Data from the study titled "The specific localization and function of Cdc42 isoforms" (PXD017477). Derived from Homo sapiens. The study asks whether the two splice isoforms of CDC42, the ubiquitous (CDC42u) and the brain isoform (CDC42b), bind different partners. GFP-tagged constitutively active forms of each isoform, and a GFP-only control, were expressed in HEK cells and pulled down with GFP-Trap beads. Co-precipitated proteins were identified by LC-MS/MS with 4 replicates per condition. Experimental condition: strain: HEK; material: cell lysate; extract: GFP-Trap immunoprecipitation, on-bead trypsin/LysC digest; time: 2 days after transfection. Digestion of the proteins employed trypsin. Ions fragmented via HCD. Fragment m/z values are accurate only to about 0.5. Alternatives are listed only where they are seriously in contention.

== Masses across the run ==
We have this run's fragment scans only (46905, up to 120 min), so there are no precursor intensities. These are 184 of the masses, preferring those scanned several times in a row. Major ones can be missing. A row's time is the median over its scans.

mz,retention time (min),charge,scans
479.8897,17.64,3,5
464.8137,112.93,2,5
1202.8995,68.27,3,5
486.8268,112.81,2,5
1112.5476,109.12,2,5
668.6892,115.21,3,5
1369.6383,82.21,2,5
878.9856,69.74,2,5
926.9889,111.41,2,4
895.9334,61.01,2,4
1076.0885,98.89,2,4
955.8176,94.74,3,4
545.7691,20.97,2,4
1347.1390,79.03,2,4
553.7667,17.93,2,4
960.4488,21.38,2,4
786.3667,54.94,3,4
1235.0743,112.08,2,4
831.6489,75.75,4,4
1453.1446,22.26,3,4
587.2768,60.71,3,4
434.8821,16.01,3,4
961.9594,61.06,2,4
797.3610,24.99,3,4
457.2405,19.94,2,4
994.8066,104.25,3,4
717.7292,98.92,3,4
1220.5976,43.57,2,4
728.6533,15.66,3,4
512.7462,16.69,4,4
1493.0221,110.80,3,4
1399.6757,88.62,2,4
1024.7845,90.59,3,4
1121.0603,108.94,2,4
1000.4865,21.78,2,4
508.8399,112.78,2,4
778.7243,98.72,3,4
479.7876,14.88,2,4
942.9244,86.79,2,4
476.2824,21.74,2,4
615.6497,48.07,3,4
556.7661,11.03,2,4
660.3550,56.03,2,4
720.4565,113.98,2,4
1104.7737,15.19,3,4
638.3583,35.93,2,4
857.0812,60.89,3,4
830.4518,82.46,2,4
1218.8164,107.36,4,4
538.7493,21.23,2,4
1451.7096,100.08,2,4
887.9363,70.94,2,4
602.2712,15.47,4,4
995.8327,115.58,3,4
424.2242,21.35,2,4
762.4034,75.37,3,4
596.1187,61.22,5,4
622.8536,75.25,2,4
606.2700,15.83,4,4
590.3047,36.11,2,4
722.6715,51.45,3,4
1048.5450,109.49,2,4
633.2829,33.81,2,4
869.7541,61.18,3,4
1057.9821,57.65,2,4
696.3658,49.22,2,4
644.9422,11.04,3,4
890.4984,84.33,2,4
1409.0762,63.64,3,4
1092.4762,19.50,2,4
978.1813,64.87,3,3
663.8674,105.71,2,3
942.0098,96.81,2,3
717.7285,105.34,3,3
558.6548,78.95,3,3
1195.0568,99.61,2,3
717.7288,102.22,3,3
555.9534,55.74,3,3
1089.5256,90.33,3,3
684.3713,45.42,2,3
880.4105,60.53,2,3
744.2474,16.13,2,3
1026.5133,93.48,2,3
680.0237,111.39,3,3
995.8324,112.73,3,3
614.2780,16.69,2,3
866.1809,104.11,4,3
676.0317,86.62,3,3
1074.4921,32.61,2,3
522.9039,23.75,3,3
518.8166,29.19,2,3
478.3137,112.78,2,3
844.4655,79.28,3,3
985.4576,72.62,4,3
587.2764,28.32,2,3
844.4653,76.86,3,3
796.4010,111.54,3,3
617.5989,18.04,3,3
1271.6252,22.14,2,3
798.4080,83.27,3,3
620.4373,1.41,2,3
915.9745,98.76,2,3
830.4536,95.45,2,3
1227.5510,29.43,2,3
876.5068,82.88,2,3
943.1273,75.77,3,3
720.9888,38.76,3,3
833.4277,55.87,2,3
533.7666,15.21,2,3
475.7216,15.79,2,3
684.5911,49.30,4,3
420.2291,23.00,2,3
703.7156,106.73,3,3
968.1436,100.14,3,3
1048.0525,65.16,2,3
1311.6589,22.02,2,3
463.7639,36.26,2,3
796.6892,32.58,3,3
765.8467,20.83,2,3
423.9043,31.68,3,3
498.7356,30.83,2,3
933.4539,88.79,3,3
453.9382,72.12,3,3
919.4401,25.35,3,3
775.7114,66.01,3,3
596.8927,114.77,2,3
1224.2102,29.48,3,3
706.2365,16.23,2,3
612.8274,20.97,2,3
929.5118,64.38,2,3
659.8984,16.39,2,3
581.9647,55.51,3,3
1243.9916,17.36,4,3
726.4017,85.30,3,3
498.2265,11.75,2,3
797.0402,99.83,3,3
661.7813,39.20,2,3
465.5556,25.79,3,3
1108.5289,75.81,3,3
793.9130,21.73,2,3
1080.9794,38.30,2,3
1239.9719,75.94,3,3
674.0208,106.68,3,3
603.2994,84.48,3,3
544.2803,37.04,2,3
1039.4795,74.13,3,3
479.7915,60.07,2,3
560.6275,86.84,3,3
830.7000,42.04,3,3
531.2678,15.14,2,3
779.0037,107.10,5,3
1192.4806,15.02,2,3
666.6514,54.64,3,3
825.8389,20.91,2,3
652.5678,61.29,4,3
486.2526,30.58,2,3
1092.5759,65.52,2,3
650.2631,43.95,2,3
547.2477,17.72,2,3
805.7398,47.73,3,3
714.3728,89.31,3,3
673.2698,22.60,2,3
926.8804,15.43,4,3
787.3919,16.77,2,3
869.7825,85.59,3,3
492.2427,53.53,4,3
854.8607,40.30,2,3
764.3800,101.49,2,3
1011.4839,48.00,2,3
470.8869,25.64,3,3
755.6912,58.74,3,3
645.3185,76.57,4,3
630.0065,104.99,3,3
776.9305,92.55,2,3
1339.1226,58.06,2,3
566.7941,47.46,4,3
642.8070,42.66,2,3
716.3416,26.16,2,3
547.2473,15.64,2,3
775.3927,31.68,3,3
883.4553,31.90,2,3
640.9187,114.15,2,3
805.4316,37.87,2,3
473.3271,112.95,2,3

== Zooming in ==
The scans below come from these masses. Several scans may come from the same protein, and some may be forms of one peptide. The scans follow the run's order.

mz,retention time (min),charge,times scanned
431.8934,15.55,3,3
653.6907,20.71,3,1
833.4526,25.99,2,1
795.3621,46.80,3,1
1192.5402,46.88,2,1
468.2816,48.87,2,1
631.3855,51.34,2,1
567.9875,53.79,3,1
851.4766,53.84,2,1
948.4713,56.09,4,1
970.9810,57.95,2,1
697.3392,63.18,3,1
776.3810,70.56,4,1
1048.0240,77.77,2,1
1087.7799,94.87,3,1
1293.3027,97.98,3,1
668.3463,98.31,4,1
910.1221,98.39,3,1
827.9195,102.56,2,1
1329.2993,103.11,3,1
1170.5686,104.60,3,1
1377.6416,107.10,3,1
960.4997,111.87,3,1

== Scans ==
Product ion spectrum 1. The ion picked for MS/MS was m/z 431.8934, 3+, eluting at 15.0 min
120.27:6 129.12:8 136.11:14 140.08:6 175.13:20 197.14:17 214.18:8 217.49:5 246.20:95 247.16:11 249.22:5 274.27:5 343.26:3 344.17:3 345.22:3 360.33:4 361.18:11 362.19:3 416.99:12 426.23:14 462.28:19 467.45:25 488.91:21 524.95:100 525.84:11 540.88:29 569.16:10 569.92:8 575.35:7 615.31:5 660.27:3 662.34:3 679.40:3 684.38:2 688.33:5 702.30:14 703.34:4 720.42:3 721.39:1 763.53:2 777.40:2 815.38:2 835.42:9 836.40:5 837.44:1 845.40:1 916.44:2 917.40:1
Identified fragments: 175.13 y1 +R | 246.20 y2 +A | 360.33 y7^2 | 416.99 y8^2 +L | 274.27 b3 +MAA | 462.28 b5 +TS | 575.35 b6 +L | 524.95 b11^2 | 688.33 b7-H2O | 426.23 precursor-H2O^3
Best hit: MAATSLMSALAAR 0.90
Source protein: Bifunctional methylenetetrahydrofolate dehydrogenase/cyclohydrolase, mitochondrial (MTHFD2, P13995)

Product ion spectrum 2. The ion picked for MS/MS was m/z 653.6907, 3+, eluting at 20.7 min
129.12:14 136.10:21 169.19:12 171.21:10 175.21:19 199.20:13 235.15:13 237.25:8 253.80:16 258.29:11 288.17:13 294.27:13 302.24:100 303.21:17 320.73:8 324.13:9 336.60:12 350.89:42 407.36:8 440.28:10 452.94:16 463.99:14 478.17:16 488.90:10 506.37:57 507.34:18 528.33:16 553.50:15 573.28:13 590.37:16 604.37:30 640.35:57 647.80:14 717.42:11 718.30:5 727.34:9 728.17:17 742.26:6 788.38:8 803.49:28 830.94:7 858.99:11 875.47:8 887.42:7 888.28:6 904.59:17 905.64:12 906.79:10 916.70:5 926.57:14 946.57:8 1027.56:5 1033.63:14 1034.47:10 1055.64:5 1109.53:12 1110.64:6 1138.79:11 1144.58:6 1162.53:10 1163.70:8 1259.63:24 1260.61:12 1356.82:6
Identified fragments: 303.21 y2 +RK | 440.28 y3 +H | 553.50 y4 +L | 640.35 y5 +S | 320.73 y5^2 | 803.49 y6 +Y | 904.59 y7 +T | 1033.63 y8 +E | 1162.53 y9 +E | 1259.63 y10 +P | 1356.82 y11 +P | 727.34 y12^2 +P | 294.27 b2 +HR | 407.36 b3 +L | 506.37 b4 +V | 253.80 b4^2 | 302.24 b5^2 +P | 350.89 b6^2 +P | 926.57 b8 +PE | 463.99 b8^2 | 1055.64 b9 +E | 528.33 b9^2 | 129.12 y1-H2O | 887.42 y7-NH3 | 1144.58 y9-H2O | 1027.56 a9 | 452.94 y7^2 or y11^3 | 647.80 precursor-H2O^3 | 136.10 Y immonium | 507.34 b4+i | 905.64 y7+i | 1034.47 y8+i | 1163.70 y9+i | 1260.61 y10+i
Best hit: HRLVPPPEETYSLHRK 0.99
Source protein: Atypical kinase COQ8A, mitochondrial (COQ8A, Q8NI60)

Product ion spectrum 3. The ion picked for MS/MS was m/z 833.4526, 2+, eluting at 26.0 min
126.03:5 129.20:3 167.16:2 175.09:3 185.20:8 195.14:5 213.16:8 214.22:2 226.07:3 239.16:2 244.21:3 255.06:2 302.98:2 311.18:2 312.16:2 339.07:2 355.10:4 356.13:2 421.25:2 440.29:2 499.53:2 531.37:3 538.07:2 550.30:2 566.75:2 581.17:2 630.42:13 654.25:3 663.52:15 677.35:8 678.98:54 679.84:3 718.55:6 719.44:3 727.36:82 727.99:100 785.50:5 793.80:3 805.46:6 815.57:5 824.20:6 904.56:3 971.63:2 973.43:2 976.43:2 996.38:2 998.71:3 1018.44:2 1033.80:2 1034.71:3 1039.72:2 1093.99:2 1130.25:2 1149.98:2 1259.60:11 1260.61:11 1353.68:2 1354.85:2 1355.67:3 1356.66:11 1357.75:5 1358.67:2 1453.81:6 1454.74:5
Against scan 2, this peptide measures about 293.16 Da lighter. The peaks in common include that scan's y3, y7, y10, y11 and y12^2. Moved by the same mass: scan 2's b4 to 213.16 (b2 here).
Identified fragments: 440.29 y3 +HRK | 904.56 y7 | 1259.60 y10 +PEE | 630.42 y10^2 | 1356.66 y11 +P | 678.98 y11^2 | 1453.81 y12 +P | 727.36 y12^2 | 213.16 b2 +LV | 129.20 y1-H2O | 785.50 y6-H2O | 195.14 b2-H2O | 185.20 a2 | 1260.61 y10+i | 1357.75 y11+i | 1454.74 y12+i
Best hit: LVPPPEETYSLHRK 0.99
Source protein: Atypical kinase COQ8A, mitochondrial (COQ8A, Q8NI60)

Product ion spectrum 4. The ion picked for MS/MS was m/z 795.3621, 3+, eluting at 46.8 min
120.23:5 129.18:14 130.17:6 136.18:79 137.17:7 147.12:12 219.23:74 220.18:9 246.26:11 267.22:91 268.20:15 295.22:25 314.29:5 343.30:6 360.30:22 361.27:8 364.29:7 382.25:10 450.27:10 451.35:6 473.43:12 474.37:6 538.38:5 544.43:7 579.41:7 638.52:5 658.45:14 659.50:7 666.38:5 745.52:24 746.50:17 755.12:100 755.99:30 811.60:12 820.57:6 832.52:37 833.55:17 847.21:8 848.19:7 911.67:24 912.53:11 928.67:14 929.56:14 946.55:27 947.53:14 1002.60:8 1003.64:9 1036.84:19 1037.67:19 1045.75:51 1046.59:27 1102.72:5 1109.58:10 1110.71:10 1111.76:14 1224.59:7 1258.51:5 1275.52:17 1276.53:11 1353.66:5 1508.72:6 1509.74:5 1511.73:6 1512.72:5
Identified fragments: 147.12 y1 +K | 246.26 y2 +V | 360.30 y3 +N | 473.43 y4 +L | 544.43 y5 +A | 658.45 y6 +N | 745.52 y7 +S | 832.52 y8 +S | 946.55 y9 +N | 1109.58 y10 +Y | 1224.59 y11 +D | 1353.66 y12 +E | 1511.73 y14 +SA | 928.67 y17^2 +TDK | 1045.75 y19^2 +SF | 295.22 b2 +YM | 382.25 b3 +S | 1275.52 b11 | 638.52 b11^2 | 129.18 y1-H2O | 343.30 y3-NH3 | 1258.51 b11-NH3 | 1110.71 b20-H2O^2 | 267.22 a2 | 811.60 b14-H2O^2 or y15-H2O^2 | 120.23 F immonium | 136.18 Y immonium | 659.50 y6+i | 833.55 y8+i | 947.53 y9+i | 1276.53 b11+i | 1512.72 y14+i
Best hit: YMSFTDKSAEDYNSSNALNVK 0.99
Source protein: Serine/threonine-protein kinase PAK 1 (PAK1, Q13153)

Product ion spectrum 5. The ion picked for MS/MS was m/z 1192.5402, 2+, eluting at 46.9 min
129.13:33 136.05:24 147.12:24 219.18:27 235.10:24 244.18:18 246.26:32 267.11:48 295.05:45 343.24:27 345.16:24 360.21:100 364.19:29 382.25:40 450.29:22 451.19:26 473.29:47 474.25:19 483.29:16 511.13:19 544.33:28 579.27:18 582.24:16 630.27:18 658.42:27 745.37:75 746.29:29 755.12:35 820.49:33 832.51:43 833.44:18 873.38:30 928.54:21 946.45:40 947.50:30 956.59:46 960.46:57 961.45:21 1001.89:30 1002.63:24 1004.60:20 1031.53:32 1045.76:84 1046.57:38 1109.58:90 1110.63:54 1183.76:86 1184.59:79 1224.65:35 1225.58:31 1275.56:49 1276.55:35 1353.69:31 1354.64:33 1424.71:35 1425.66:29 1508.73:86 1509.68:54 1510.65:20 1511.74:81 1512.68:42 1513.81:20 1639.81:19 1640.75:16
The same neutral mass as scan 4, at another charge and at about the same time. Recurring here: scan 4's y6, y8, y9, y10, y11, y12, y14 and y19^2.
Identified fragments: 147.12 y1 +K | 246.26 y2 +V | 360.21 y3 +N | 473.29 y4 +L | 544.33 y5 +A | 658.42 y6 +N | 832.51 y8 +SS | 946.45 y9 +N | 1109.58 y10 +Y | 1224.65 y11 +D | 1353.69 y12 +E | 1424.71 y13 +A | 1511.74 y14 +S | 1639.81 y15 +K | 1001.89 y18^2 +FTD | 1045.76 y19^2 +S | 295.05 b2 +YM | 382.25 b3 +S | 630.27 b5 +FT | 873.38 b7 +DK | 960.46 b8 +S | 1031.53 b9 +A | 1275.56 b11 +ED | 956.59 b17^2 | 129.13 y1-H2O | 343.24 y3-NH3 | 364.19 b3-H2O | 511.13 b4-H2O | 267.11 a2 | 745.37 b6 or y7 | 820.49 y15^2 or b14^2 | 928.54 y9-H2O or y17^2 | 1183.76 precursor-H2O^2 | 474.25 y4+i | 833.44 y8+i | 947.50 y9+i | 961.45 b8+i | 1110.63 y10+i | 1225.58 y11+i | 1276.55 b11+i | 1354.64 y12+i | 1425.66 y13+i | 1512.68 y14+i | 1640.75 y15+i
Best hit: YMSFTDKSAEDYNSSNALNVK 0.99
Source protein: Serine/threonine-protein kinase PAK 1 (PAK1, Q13153)

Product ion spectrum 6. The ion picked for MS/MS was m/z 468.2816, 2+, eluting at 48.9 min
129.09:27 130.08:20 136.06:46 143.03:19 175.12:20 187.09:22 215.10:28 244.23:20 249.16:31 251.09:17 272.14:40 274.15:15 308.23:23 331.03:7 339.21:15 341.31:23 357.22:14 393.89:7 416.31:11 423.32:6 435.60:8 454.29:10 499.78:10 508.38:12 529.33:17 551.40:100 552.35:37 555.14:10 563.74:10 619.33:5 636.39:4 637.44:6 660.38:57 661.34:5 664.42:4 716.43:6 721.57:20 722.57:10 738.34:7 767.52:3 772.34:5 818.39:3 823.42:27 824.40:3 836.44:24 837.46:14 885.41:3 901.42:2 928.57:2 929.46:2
Identified fragments: 244.23 y2 +PK | 357.22 y3 +L | 454.29 y4 +P | 551.40 y5 +P | 721.57 y7 +GL | 836.44 y8 +D | 215.10 b2 +VD | 272.14 b3 +G | 129.09 y1-H2O | 339.21 y3-H2O | 818.39 y8-H2O | 187.09 a2 | 552.35 y5+i | 722.57 y7+i | 837.46 y8+i
Best hit: VDGLPPLPK 0.99
Source protein: Protein FAM89A (FAM89A, Q96GI7)

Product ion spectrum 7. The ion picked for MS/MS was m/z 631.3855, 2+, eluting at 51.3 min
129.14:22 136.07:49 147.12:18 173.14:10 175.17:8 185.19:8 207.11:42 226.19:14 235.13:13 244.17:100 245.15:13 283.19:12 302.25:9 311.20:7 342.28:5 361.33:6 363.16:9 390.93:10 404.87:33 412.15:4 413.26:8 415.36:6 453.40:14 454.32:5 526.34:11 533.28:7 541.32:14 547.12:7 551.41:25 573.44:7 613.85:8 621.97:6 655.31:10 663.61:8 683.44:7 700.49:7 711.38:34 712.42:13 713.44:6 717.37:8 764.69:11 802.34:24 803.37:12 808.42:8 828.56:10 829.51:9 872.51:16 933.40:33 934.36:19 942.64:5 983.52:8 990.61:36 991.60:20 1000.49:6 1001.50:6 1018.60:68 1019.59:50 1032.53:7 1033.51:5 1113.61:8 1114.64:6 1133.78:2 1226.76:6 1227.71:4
Compared with scan 6, the neutral mass is about 326.21 Da heavier. Shared peaks include that scan's y2, y4 and y5. Shifted by that mass: scan 6's b2 to 541.32 (b5 here).
Identified fragments: 147.12 y1 +K | 244.17 y2 +P | 454.32 y4 +PL | 551.41 y5 +P | 361.33 y7^2 +GL | 541.32 b5 | 711.38 b7 +GL | 808.42 b8 +P | 404.87 b8^2 | 453.40 b9^2 +P | 1018.60 b10 +L | 129.14 y1-H2O | 226.19 y2-H2O | 533.28 y5-H2O | 1000.49 b10-H2O | 1001.50 b10-NH3 | 683.44 a7 | 990.61 a10 | 712.42 b7+i | 1019.59 b10+i
Best hit: GLRVDGLPPLPK 0.99
Source protein: Protein FAM89A (FAM89A, Q96GI7)

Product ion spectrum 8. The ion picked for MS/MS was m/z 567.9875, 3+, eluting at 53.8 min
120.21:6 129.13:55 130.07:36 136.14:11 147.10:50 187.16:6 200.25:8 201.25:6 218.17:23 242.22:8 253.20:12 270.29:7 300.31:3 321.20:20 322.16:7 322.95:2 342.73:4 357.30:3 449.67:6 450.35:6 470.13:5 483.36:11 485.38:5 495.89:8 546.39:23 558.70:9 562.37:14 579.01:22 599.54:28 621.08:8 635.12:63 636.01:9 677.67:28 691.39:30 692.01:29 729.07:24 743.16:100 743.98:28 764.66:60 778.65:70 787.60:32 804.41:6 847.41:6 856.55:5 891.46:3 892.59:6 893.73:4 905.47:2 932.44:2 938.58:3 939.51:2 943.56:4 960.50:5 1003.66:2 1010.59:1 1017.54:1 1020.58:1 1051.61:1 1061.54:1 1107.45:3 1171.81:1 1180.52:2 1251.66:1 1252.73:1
Identified fragments: 147.10 y1 +K | 218.17 y2 +A | 321.20 y3 +C | 804.41 y8 | 960.50 y9 +R | 579.01 y11^2 +PV | 270.29 b2 +LR | 546.39 b4 +FE | 449.67 b7^2 +PVR | 599.54 b10^2 +GLE | 635.12 b11^2 +A | 691.39 b12^2 +I | 743.16 b13^2 +C | 778.65 b14^2 +A | 129.13 y1-H2O | 943.56 y9-NH3 | 938.58 b8-NH3 | 242.22 a2 | 200.25 y2-H2O or b3-H2O^2 | 253.20 b2-NH3 or y5^2 | 562.37 precursor-H2O^3 | 120.21 F immonium | 939.51 b8-NH3+i
Best hit: LRFEPVRGLEAICAK 0.90
Source protein: Delta(24)-sterol reductase (DHCR24, Q15392)

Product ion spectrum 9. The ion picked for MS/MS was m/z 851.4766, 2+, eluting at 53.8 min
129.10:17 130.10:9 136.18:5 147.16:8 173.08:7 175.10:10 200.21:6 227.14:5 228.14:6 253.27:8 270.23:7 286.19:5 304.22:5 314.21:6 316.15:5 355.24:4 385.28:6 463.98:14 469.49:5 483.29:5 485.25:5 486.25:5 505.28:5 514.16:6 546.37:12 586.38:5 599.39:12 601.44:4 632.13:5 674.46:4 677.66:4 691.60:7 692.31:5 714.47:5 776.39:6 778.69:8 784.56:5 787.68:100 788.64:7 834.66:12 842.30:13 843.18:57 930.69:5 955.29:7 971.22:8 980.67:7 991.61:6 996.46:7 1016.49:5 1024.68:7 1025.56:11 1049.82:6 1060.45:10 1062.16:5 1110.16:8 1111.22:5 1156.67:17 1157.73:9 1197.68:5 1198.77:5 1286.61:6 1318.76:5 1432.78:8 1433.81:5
The same neutral mass as scan 8, at another charge and at about the same time. The peaks in common include that scan's b2, b4, b10^2 and y1.
Identified fragments: 147.16 y1 +K | 505.28 y5 | 1156.67 y11 | 1432.78 y13 +FE | 270.23 b2 +LR | 546.37 b4 +FE | 1197.68 b10 | 599.39 b10^2 | 129.10 y1-H2O | 200.21 y2-H2O | 304.22 y3-NH3 | 253.27 b2-NH3 | 714.47 a6 | 842.30 precursor-H2O^2 | 1157.73 y11+i | 1433.81 y13+i
Best hit: LRFEPVRGLEAICAK 0.90
Source protein: Delta(24)-sterol reductase (DHCR24, Q15392)

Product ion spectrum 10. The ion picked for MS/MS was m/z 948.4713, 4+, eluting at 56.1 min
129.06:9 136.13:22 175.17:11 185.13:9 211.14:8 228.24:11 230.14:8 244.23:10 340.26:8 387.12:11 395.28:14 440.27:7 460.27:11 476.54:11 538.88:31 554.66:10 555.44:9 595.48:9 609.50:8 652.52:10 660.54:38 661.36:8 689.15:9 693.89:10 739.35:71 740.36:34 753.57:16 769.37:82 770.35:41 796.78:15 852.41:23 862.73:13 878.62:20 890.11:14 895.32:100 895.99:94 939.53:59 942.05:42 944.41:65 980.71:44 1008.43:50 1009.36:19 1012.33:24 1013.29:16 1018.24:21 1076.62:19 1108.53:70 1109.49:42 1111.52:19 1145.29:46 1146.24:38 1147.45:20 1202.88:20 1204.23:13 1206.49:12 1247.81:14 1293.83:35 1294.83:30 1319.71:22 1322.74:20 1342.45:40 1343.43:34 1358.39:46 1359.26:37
Identified fragments: 175.17 y1 +R | 739.35 y6 | 852.41 y7 +I | 939.53 y8 +S | 1076.62 y9 +H | 538.88 y9^2 | 693.89 y13^2 | 1145.29 y22^2 | 1293.83 y25^2 +PSL | 1342.45 y26^2 +P | 895.32 y26^3 | 1008.43 y29^3 +PLE | 1111.52 y32^3 +PPD | 460.27 b4 | 769.37 b7 +PPD | 1108.53 b10 +PLE | 1322.74 b26^2 | 1358.39 b27^2 +A | 980.71 b29^3 +HS | 1206.49 b35^3 | 1018.24 b19-H2O^2 or b30^3 | 136.13 Y immonium | 740.36 y6+i | 770.35 b7+i | 1109.49 b10+i
Best hit: TSDRPPDPLEPPSLPAERPGPPTPAAAHSIPYNSCR 0.90
Source protein: Mitochondrial antiviral-signaling protein (MAVS, Q7Z434)

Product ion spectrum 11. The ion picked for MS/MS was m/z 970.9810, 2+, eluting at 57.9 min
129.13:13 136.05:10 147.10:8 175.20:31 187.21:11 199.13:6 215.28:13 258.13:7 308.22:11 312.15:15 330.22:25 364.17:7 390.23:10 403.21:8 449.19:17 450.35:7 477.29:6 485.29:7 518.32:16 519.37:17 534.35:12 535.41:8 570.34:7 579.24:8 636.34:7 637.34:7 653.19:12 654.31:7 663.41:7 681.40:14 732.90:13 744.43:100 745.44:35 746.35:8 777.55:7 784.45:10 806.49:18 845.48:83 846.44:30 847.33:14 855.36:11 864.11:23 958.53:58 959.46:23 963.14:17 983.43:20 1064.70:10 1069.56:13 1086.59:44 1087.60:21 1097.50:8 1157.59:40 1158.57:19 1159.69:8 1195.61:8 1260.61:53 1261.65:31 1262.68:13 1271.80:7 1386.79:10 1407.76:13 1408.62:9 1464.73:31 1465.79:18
Identified fragments: 175.20 y1 +R | 390.23 y3 +SK | 518.32 y4 +Q | 744.43 y6 +PE | 845.48 y7 +T | 958.53 y8 +I | 1086.59 y9 +Q | 1157.59 y10 +A | 579.24 y10^2 | 1260.61 y11 +C | 1407.76 y12 +F | 1464.73 y13 +G | 732.90 y13^2 | 806.49 y14^2 +F | 864.11 y15^2 +D | 215.28 b2 +LT | 330.22 b3 +D | 477.29 b4 +F | 534.35 b5 +G | 681.40 b6 +F | 784.45 b7 +C | 855.36 b8 +A | 983.43 b9 +Q | 1069.56 y9-NH3 | 570.34 y10-H2O^2 | 312.15 b3-H2O | 663.41 b6-H2O | 187.21 a2 | 449.19 a4 | 745.44 y6+i | 846.44 y7+i | 959.46 y8+i | 1087.60 y9+i | 1158.57 y10+i | 1261.65 y11+i | 1408.62 y12+i | 1465.79 y13+i
Best hit: LTDFGFCAQITPEQSKR 0.90
Source protein: Serine/threonine-protein kinase PAK 1 (PAK1, Q13153) (or a close relative)

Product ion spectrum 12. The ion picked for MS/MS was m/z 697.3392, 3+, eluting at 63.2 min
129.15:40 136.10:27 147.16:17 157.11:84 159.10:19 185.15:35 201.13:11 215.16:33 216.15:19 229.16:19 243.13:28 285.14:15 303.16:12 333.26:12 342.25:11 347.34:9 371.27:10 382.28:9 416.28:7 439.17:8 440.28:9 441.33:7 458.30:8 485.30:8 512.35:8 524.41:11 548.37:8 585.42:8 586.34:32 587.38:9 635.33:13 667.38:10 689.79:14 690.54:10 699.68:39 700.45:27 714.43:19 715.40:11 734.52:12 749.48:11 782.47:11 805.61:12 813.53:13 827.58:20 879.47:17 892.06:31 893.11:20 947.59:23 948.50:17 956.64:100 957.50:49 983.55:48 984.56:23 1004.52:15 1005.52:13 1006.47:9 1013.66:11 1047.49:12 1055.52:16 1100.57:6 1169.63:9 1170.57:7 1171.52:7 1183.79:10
Identified fragments: no ion series assigned
Best hit: not identified

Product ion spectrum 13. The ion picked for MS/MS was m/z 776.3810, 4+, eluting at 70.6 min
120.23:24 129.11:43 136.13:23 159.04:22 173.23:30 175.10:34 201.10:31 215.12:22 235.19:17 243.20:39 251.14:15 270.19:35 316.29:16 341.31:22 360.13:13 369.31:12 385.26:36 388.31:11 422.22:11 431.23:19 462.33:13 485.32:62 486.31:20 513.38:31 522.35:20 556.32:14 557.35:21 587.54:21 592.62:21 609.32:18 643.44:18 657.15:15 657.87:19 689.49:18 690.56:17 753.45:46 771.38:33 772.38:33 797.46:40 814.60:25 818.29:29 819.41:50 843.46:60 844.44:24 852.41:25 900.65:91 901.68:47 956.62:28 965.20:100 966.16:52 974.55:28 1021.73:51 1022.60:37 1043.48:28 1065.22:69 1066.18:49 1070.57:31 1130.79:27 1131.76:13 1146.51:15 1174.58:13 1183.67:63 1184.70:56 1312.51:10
Identified fragments: 175.10 y1 +R | 385.26 y3 +PL | 513.38 y4 +Q | 1070.57 y9 | 1183.67 y10 +L | 592.62 y10^2 | 657.15 y11^2 +E | 814.60 y13^2 +EW | 900.65 y15^2 +GD | 965.20 y16^2 +E | 1021.73 y17^2 +L | 1065.22 y18^2 +S | 1130.79 y19^2 +M | 556.32 b6 | 643.44 b7 +S | 772.38 b8 +E | 843.46 b9 +A | 422.22 b9^2 | 974.55 b10 +M | 1174.58 b12 +SL | 270.19 y2-H2O | 1043.48 b11-H2O | 159.04 W immonium | 844.44 b9+i | 1184.70 y10+i
Best hit: KEGGALSEAMSLEGDEWELSKENVQPLR 0.99
Source protein: Mitotic checkpoint serine/threonine-protein kinase BUB1 beta (BUB1B, O60566)

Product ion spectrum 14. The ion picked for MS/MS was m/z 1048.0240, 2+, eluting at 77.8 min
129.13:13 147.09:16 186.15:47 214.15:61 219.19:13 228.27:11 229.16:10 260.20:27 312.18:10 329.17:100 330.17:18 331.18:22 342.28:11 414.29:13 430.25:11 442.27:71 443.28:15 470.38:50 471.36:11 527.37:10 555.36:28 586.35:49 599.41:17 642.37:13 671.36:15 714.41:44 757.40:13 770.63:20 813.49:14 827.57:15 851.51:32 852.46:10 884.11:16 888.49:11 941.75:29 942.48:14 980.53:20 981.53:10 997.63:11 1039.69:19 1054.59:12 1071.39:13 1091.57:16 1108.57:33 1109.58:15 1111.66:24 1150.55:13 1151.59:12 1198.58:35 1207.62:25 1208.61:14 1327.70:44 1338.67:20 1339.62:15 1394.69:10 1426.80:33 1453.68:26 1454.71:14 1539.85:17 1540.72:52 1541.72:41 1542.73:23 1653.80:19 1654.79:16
Identified fragments: 147.09 y1 +K | 260.20 y2 +L | 470.38 y4 +PI | 599.41 y5 +E | 714.41 y6 +D | 851.51 y7 +H | 980.53 y8 +E | 1108.57 y9 +Q | 1207.62 y10 +V | 1338.67 y11 +M | 1453.68 y12 +D | 1540.72 y13 +S | 1653.80 y14 +L | 827.57 y14^2 | 884.11 y15^2 +L | 941.75 y16^2 +D | 214.15 b2 +NV | 329.17 b3 +D | 442.27 b4 +L | 555.36 b5 +L | 642.37 b6 +S | 757.40 b7 +D | 888.49 b8 +M | 813.49 b14^2 | 129.13 y1-H2O | 1091.57 y9-NH3 | 312.18 b3-NH3 | 186.15 a2 | 414.29 a4 | 527.37 a5 | 443.28 b4+i | 471.36 y4+i | 852.46 y7+i | 981.53 y8+i | 1109.58 y9+i | 1208.61 y10+i | 1339.62 y11+i | 1454.71 y12+i | 1541.72 y13+i | 1654.79 y14+i
Best hit: NVDLLSDMVQEHDEPILK 0.99
Source protein: Nucleosome assembly protein 1-like 1 (NAP1L1, P55209)

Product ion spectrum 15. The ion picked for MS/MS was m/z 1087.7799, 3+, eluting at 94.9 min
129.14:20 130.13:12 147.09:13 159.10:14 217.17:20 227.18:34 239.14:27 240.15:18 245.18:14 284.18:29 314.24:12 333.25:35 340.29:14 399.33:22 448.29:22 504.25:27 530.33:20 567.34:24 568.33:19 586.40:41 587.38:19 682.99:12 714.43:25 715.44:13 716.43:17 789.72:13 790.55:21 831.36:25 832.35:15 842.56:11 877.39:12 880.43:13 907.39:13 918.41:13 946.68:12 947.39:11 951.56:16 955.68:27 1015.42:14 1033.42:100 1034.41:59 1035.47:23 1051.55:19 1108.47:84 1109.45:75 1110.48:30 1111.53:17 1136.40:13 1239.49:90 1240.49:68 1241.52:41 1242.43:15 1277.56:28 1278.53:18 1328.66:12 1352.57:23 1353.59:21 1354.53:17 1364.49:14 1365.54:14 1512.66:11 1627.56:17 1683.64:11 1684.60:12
Identified fragments: no ion series assigned
Best hit: no confident match

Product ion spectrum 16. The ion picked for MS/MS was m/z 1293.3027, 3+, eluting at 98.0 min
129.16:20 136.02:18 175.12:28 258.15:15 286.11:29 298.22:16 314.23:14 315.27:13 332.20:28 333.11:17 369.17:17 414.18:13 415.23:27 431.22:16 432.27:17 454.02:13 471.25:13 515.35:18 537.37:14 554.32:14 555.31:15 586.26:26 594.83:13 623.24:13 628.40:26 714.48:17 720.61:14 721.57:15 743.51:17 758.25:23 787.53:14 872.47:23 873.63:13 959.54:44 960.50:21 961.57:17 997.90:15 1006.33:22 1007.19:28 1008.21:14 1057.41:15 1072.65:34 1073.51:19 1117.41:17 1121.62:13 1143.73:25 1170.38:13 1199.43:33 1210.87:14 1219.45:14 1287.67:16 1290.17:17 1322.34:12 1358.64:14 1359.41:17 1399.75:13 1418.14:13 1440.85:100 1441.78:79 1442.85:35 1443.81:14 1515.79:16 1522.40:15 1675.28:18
Identified fragments: 175.12 y1 +R | 515.35 y4 +NLI | 628.40 y5 +I | 743.51 y6 +D | 872.47 y7 +E | 959.54 y8 +S | 1072.65 y9 +L | 1143.73 y10 +A | 1440.85 y13 +PEA | 1057.41 y20^2 | 286.11 b2 +VW | 415.23 b3 +E | 594.83 b11^2 | 1287.67 b12 +V | 1515.79 b14 +LD | 1219.45 b23^2 | 258.15 a2 or y4^2 | 136.02 Y immonium | 873.63 y7+i | 960.50 y8+i | 1073.51 y9+i | 1441.78 y13+i
Best hit: VWELGGCAN[+0.9840]KEVLDYSTPTTNGTPEAALSEDINLIR 0.50; VWELGGCANKEVLDYSTPTTNGTPEAALSEDINLIR via the M+1 peak 0.15; VWELGGCANKEVLDYSTPTTN[+0.9840]GTPEAALSEDINLIR 0.05; something unlisted 0.30
Source protein: Signal recognition particle receptor subunit alpha (SRPRA, P08240), if the peptide is right

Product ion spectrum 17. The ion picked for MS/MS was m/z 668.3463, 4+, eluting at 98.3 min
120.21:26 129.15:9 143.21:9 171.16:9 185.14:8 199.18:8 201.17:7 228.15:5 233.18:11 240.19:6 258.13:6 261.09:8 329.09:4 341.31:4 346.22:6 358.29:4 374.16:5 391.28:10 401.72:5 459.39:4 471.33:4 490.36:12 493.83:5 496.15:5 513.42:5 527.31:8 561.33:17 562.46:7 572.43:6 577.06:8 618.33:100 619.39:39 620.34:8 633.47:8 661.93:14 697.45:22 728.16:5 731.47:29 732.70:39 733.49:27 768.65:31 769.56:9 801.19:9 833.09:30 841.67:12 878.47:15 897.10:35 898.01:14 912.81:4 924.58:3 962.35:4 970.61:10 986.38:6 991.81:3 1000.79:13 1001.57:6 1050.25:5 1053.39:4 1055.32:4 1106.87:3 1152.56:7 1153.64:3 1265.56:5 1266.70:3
Identified fragments: 391.28 y3 +LCR | 490.36 y4 +V | 561.33 y5 +A | 618.33 y6 +G | 731.47 y7 +L | 171.16 b2 +AV | 1053.39 b9 | 527.31 b9^2 | 1152.56 b10 +V | 577.06 b10^2 | 1265.56 b11 +L | 633.47 b11^2 | 661.93 b12^2 +G | 697.45 b13^2 +A | 732.70 b14^2 +A | 768.65 b15^2 +A | 833.09 b16^2 +E | 897.10 b17^2 +Q | 970.61 b18^2 +F | 261.09 y2-NH3 | 374.16 y3-NH3 | 143.21 a2 | 878.47 y8 or y17^2 | 120.21 F immonium | 562.46 y5+i | 619.39 y6+i | 1153.64 b10+i | 1266.70 b11+i
Best hit: AVFWHSSTHVLGAAAEQFLGAVLCR 0.90
Source protein: Threonine--tRNA ligase, mitochondrial (TARS2, Q9BW92)

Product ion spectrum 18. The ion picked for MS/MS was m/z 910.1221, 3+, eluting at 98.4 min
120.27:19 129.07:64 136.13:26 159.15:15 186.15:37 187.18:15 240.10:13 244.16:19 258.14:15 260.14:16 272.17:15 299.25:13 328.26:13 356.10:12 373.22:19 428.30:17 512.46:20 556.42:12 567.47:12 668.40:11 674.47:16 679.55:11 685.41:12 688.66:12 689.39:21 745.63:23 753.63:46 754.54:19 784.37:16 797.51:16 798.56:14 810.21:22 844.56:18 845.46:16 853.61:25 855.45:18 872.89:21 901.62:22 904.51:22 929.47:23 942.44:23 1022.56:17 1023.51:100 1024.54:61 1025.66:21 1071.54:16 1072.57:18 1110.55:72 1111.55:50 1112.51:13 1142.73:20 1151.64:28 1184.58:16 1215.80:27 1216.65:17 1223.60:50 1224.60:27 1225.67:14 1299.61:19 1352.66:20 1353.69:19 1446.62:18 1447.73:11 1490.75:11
Identified fragments: 272.17 y2 +PR | 679.55 y5 +FFL | 1023.51 y9 | 512.46 y9^2 | 1110.55 y10 +S | 1223.60 y11 +L | 1352.66 y12 +E | 745.63 y13^2 +H | 1022.56 y17^2 | 1215.80 y20^2 +EQE | 299.25 b3 +IGK | 428.30 b4 +E | 556.42 b5 +Q | 685.41 b6 +E | 753.63 b12^2 | 844.56 b14-H2O^2 | 853.61 b14^2 or y21^3 | 904.51 precursor-H2O^3 | 120.27 F immonium | 1024.54 y9+i | 1111.55 y10+i | 1224.60 y11+i | 1353.69 y12+i
Best hit: IGKEQELFFFHELSPGSCFFLPR 0.90
Source protein: Threonine--tRNA ligase, mitochondrial (TARS2, Q9BW92)

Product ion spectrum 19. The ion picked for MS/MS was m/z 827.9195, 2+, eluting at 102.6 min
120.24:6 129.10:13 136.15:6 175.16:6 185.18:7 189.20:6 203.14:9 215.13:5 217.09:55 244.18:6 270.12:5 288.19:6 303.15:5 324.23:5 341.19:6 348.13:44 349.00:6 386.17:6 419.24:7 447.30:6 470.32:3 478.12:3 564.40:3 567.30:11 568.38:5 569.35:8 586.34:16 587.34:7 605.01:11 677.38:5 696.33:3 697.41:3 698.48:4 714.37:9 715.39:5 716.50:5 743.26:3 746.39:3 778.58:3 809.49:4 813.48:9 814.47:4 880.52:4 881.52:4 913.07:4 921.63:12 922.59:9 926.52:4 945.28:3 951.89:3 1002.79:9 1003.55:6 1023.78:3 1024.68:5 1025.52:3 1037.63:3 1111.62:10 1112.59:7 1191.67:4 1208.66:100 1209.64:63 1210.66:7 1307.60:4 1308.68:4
Identified fragments: 175.16 y1 +R | 288.19 y2 +I | 564.40 y4 +YI | 677.38 y5 +I | 921.63 y7 +PF | 1024.68 y8 +C | 1111.62 y9 +S | 1208.66 y10 +P | 605.01 y10^2 | 217.09 b2 +SE | 348.13 b3 +M | 447.30 b4 +V | 270.12 y2-H2O | 1191.67 y10-NH3 | 813.48 b8-H2O | 189.20 a2 | 419.24 a4 | 120.24 F immonium | 136.15 Y immonium | 814.47 b8-H2O+i | 922.59 y7+i | 1025.52 y8+i | 1112.59 y9+i | 1209.64 y10+i
Best hit: SEMVPSCPFIYIIR 0.90
Source protein: Nuclear pore complex protein Nup85 (NUP85, Q9BW27)

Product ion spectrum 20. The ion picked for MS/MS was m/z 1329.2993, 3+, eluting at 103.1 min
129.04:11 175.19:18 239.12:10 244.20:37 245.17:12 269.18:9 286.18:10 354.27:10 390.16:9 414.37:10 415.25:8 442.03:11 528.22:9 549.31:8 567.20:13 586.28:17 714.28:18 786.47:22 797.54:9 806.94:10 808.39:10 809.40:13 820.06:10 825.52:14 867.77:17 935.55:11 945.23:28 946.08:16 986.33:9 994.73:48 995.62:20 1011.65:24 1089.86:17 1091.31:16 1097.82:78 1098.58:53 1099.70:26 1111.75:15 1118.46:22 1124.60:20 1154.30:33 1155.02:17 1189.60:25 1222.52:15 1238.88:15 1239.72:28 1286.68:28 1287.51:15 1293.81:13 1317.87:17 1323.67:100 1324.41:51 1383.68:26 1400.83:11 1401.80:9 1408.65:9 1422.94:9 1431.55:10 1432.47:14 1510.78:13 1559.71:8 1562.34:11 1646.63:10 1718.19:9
Identified fragments: 175.19 y1 +R | 786.47 y6 | 1222.52 y10 | 1408.65 y12 +GE | 1118.46 y20^2 | 1293.81 y23^2 +HTI | 1431.55 y25^2 +FE | 1286.68 y34^3 | 286.18 b2 +ER | 825.52 b7 | 1124.60 b10 +PSD | 1400.83 b12 +FE | 820.06 b14^2 +HT | 945.23 b16^2 +IH | 994.73 b17^2 +V | 1154.30 b20^2 +GFD | 1189.60 b21^2 +A | 414.37 y3-H2O | 1422.94 y25-H2O^2 | 269.18 b2-NH3 | 808.39 b7-NH3 | 1383.68 b12-NH3 | 797.54 a7 | 1323.67 precursor-H2O^3 | 1401.80 b12+i
Best hit: ERPEISLPSDFEHTIHVGFDAVTGEFTGMPEQWAR 0.90
Source protein: Serine/threonine-protein kinase PAK 1 (PAK1, Q13153)

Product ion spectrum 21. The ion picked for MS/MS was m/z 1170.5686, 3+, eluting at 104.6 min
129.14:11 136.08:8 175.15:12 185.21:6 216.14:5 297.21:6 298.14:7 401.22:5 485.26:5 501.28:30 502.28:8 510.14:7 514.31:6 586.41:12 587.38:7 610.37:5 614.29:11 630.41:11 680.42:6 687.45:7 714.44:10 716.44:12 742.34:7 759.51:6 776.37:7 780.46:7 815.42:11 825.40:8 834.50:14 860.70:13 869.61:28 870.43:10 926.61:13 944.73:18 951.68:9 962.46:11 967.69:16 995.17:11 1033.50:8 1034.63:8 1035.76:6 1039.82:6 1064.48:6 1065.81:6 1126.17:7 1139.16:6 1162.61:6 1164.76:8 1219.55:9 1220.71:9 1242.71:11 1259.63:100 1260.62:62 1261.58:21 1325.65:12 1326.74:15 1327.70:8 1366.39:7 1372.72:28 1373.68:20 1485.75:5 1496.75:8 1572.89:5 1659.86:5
Identified fragments: 175.15 y1 +R | 501.28 y4 +PND | 614.29 y5 +L | 815.42 y7 +SN | 962.46 y8 +F | 1033.50 y9 +A | 1162.61 y10 +E | 1259.63 y11 +P | 630.41 y11^2 | 1372.72 y12 +L | 1485.75 y13 +I | 1572.89 y14 +S | 1659.86 y15 +S | 185.21 b2 +AL | 514.31 b5 +QNS | 780.46 b7 +EH | 1219.55 b11 | 610.37 b11^2 | 776.37 b15^2 | 869.61 b17^2 +DA | 1126.17 b22^2 | 860.70 b17-H2O^2 | 1164.76 precursor-H2O^3 | 502.28 y4+i | 1220.71 b11+i | 1260.62 y11+i | 1373.68 y12+i
Best hit: ALQNSEHPTLQASACDALSSILPEAFSNLPNDR 0.90
Source protein: HEAT repeat-containing protein 6 (HEATR6, Q6AI08)

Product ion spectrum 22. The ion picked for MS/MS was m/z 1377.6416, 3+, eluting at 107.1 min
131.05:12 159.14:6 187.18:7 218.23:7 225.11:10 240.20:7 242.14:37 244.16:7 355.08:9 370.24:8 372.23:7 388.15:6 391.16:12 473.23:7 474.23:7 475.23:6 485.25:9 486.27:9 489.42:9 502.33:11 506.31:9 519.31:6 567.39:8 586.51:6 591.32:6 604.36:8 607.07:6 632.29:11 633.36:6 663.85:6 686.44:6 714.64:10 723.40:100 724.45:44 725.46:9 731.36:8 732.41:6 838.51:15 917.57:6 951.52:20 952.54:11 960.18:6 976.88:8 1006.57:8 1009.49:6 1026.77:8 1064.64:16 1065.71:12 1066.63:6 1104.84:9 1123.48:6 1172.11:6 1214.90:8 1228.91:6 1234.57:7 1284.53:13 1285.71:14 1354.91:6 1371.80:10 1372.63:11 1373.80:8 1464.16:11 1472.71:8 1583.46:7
Identified fragments: 218.23 y2 +AK | 388.15 y4 +AV | 489.42 y5 +T | 723.40 y7 +PH | 838.51 y8 +D | 951.52 y9 +L | 1064.64 y10 +I | 1284.53 y12 +GY | 686.44 y13^2 +S | 1472.71 y14 +T | 1026.77 y19^2 | 242.14 b2 +LQ | 485.25 b4 +QD | 632.29 b5 +F | 731.36 b6 +V | 917.57 b8 +AD | 225.11 b2-NH3 | 1104.84 y31-H2O^3 or y31-NH3^3 | 159.14 W immonium | 724.45 y7+i | 952.54 y9+i | 1065.71 y10+i
Best hit: LQQDFVADWCSEGECLAAINSTYNTSGYILDPHTAVAK 0.90
Source protein: Threonine synthase-like 1 (THNSL1, Q8IYQ7)

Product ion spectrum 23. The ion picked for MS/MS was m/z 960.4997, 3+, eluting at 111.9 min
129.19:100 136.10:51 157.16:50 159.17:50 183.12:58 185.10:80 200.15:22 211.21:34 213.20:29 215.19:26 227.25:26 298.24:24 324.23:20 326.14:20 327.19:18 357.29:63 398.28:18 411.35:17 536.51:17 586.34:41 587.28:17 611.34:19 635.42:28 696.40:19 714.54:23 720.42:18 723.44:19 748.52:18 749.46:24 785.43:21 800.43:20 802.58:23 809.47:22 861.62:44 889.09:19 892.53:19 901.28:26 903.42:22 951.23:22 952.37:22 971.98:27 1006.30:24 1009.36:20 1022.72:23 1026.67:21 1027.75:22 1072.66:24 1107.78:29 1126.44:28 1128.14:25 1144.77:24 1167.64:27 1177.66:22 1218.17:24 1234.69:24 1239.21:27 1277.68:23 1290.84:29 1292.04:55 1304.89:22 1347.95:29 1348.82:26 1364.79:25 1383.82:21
Identified fragments: 357.29 y3 +PIK | 635.42 y5 +YD | 748.52 y6 +I | 861.62 y7 +L | 1126.44 y19^2 | 1347.95 y23^2 | 185.10 b2 +AL | 298.24 b3 +L | 802.58 b14^2 | 129.19 y1-H2O | 611.34 b6-NH3 | 951.23 b17-H2O^2 | 157.16 a2 | 1009.36 y17^2 or b18^2 | 136.10 Y immonium
Best hit: ALLDSQFSYQHAIEESVVLIYDPIK via the M+1 peak 0.80; ALLDSQFSYQ[+0.9840]HAIEESVVLIYDPIK 0.05; something unlisted 0.15
Source protein: Eukaryotic translation initiation factor 3 subunit H (EIF3H, O15372)

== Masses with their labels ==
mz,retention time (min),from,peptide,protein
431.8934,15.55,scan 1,MAATSLMSALAAR,MTHFD2
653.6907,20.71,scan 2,HRLVPPPEETYSLHRK,COQ8A
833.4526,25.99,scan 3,LVPPPEETYSLHRK,COQ8A
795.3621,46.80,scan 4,YMSFTDKSAEDYNSSNALNVK,PAK1
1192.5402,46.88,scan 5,YMSFTDKSAEDYNSSNALNVK,PAK1
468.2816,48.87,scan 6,VDGLPPLPK,FAM89A
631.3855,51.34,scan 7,GLRVDGLPPLPK,FAM89A
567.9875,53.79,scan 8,LRFEPVRGLEAICAK,DHCR24
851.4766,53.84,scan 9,LRFEPVRGLEAICAK,DHCR24
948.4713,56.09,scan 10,TSDRPPDPLEPPSLPAERPGPPTPAAAHSIPYNSCR,MAVS
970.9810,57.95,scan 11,LTDFGFCAQITPEQSKR,PAK1 (or a close relative)
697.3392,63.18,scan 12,not assigned,-
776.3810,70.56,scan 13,KEGGALSEAMSLEGDEWELSKENVQPLR,BUB1B
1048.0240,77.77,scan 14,NVDLLSDMVQEHDEPILK,NAP1L1
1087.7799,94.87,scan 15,not assigned,-
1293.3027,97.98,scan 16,VWELGGCAN[+0.9840]KEVLDYSTPTTNGTPEAALSEDINLIR (only a guess),"SRPRA, if the peptide is right"
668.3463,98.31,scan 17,AVFWHSSTHVLGAAAEQFLGAVLCR,TARS2
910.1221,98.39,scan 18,IGKEQELFFFHELSPGSCFFLPR,TARS2
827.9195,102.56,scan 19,SEMVPSCPFIYIIR,NUP85
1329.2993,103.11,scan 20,ERPEISLPSDFEHTIHVGFDAVTGEFTGMPEQWAR,PAK1
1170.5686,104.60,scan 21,ALQNSEHPTLQASACDALSSILPEAFSNLPNDR,HEATR6
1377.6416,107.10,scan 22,LQQDFVADWCSEGECLAAINSTYNTSGYILDPHTAVAK,THNSL1
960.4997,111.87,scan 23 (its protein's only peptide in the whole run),ALLDSQFSYQHAIEESVVLIYDPIK via the M+1 peak (modification uncertain),EIF3H (rests on one peptide)

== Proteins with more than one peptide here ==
- Scans 2 and 3: 2 peptides of Atypical kinase COQ8A, mitochondrial (COQ8A, Q8NI60). These scans cover residues 597-612 of its 647 residues.
- Scans 4, 5, 11 and 20: 3 peptides of Serine/threonine-protein kinase PAK 1 (PAK1, Q13153). These scans cover residues 71-105, 142-162 and 405-421 of its 545 residues. 1 of the peptides could also come from a close relative.
- Scans 6 and 7: 2 peptides of Protein FAM89A (FAM89A, Q96GI7). These scans cover residues 18-29 of its 184 residues.
- Scans 17 and 18: 2 peptides of Threonine--tRNA ligase, mitochondrial (TARS2, Q9BW92). These scans cover residues 129-153 and 305-327 of its 718 residues.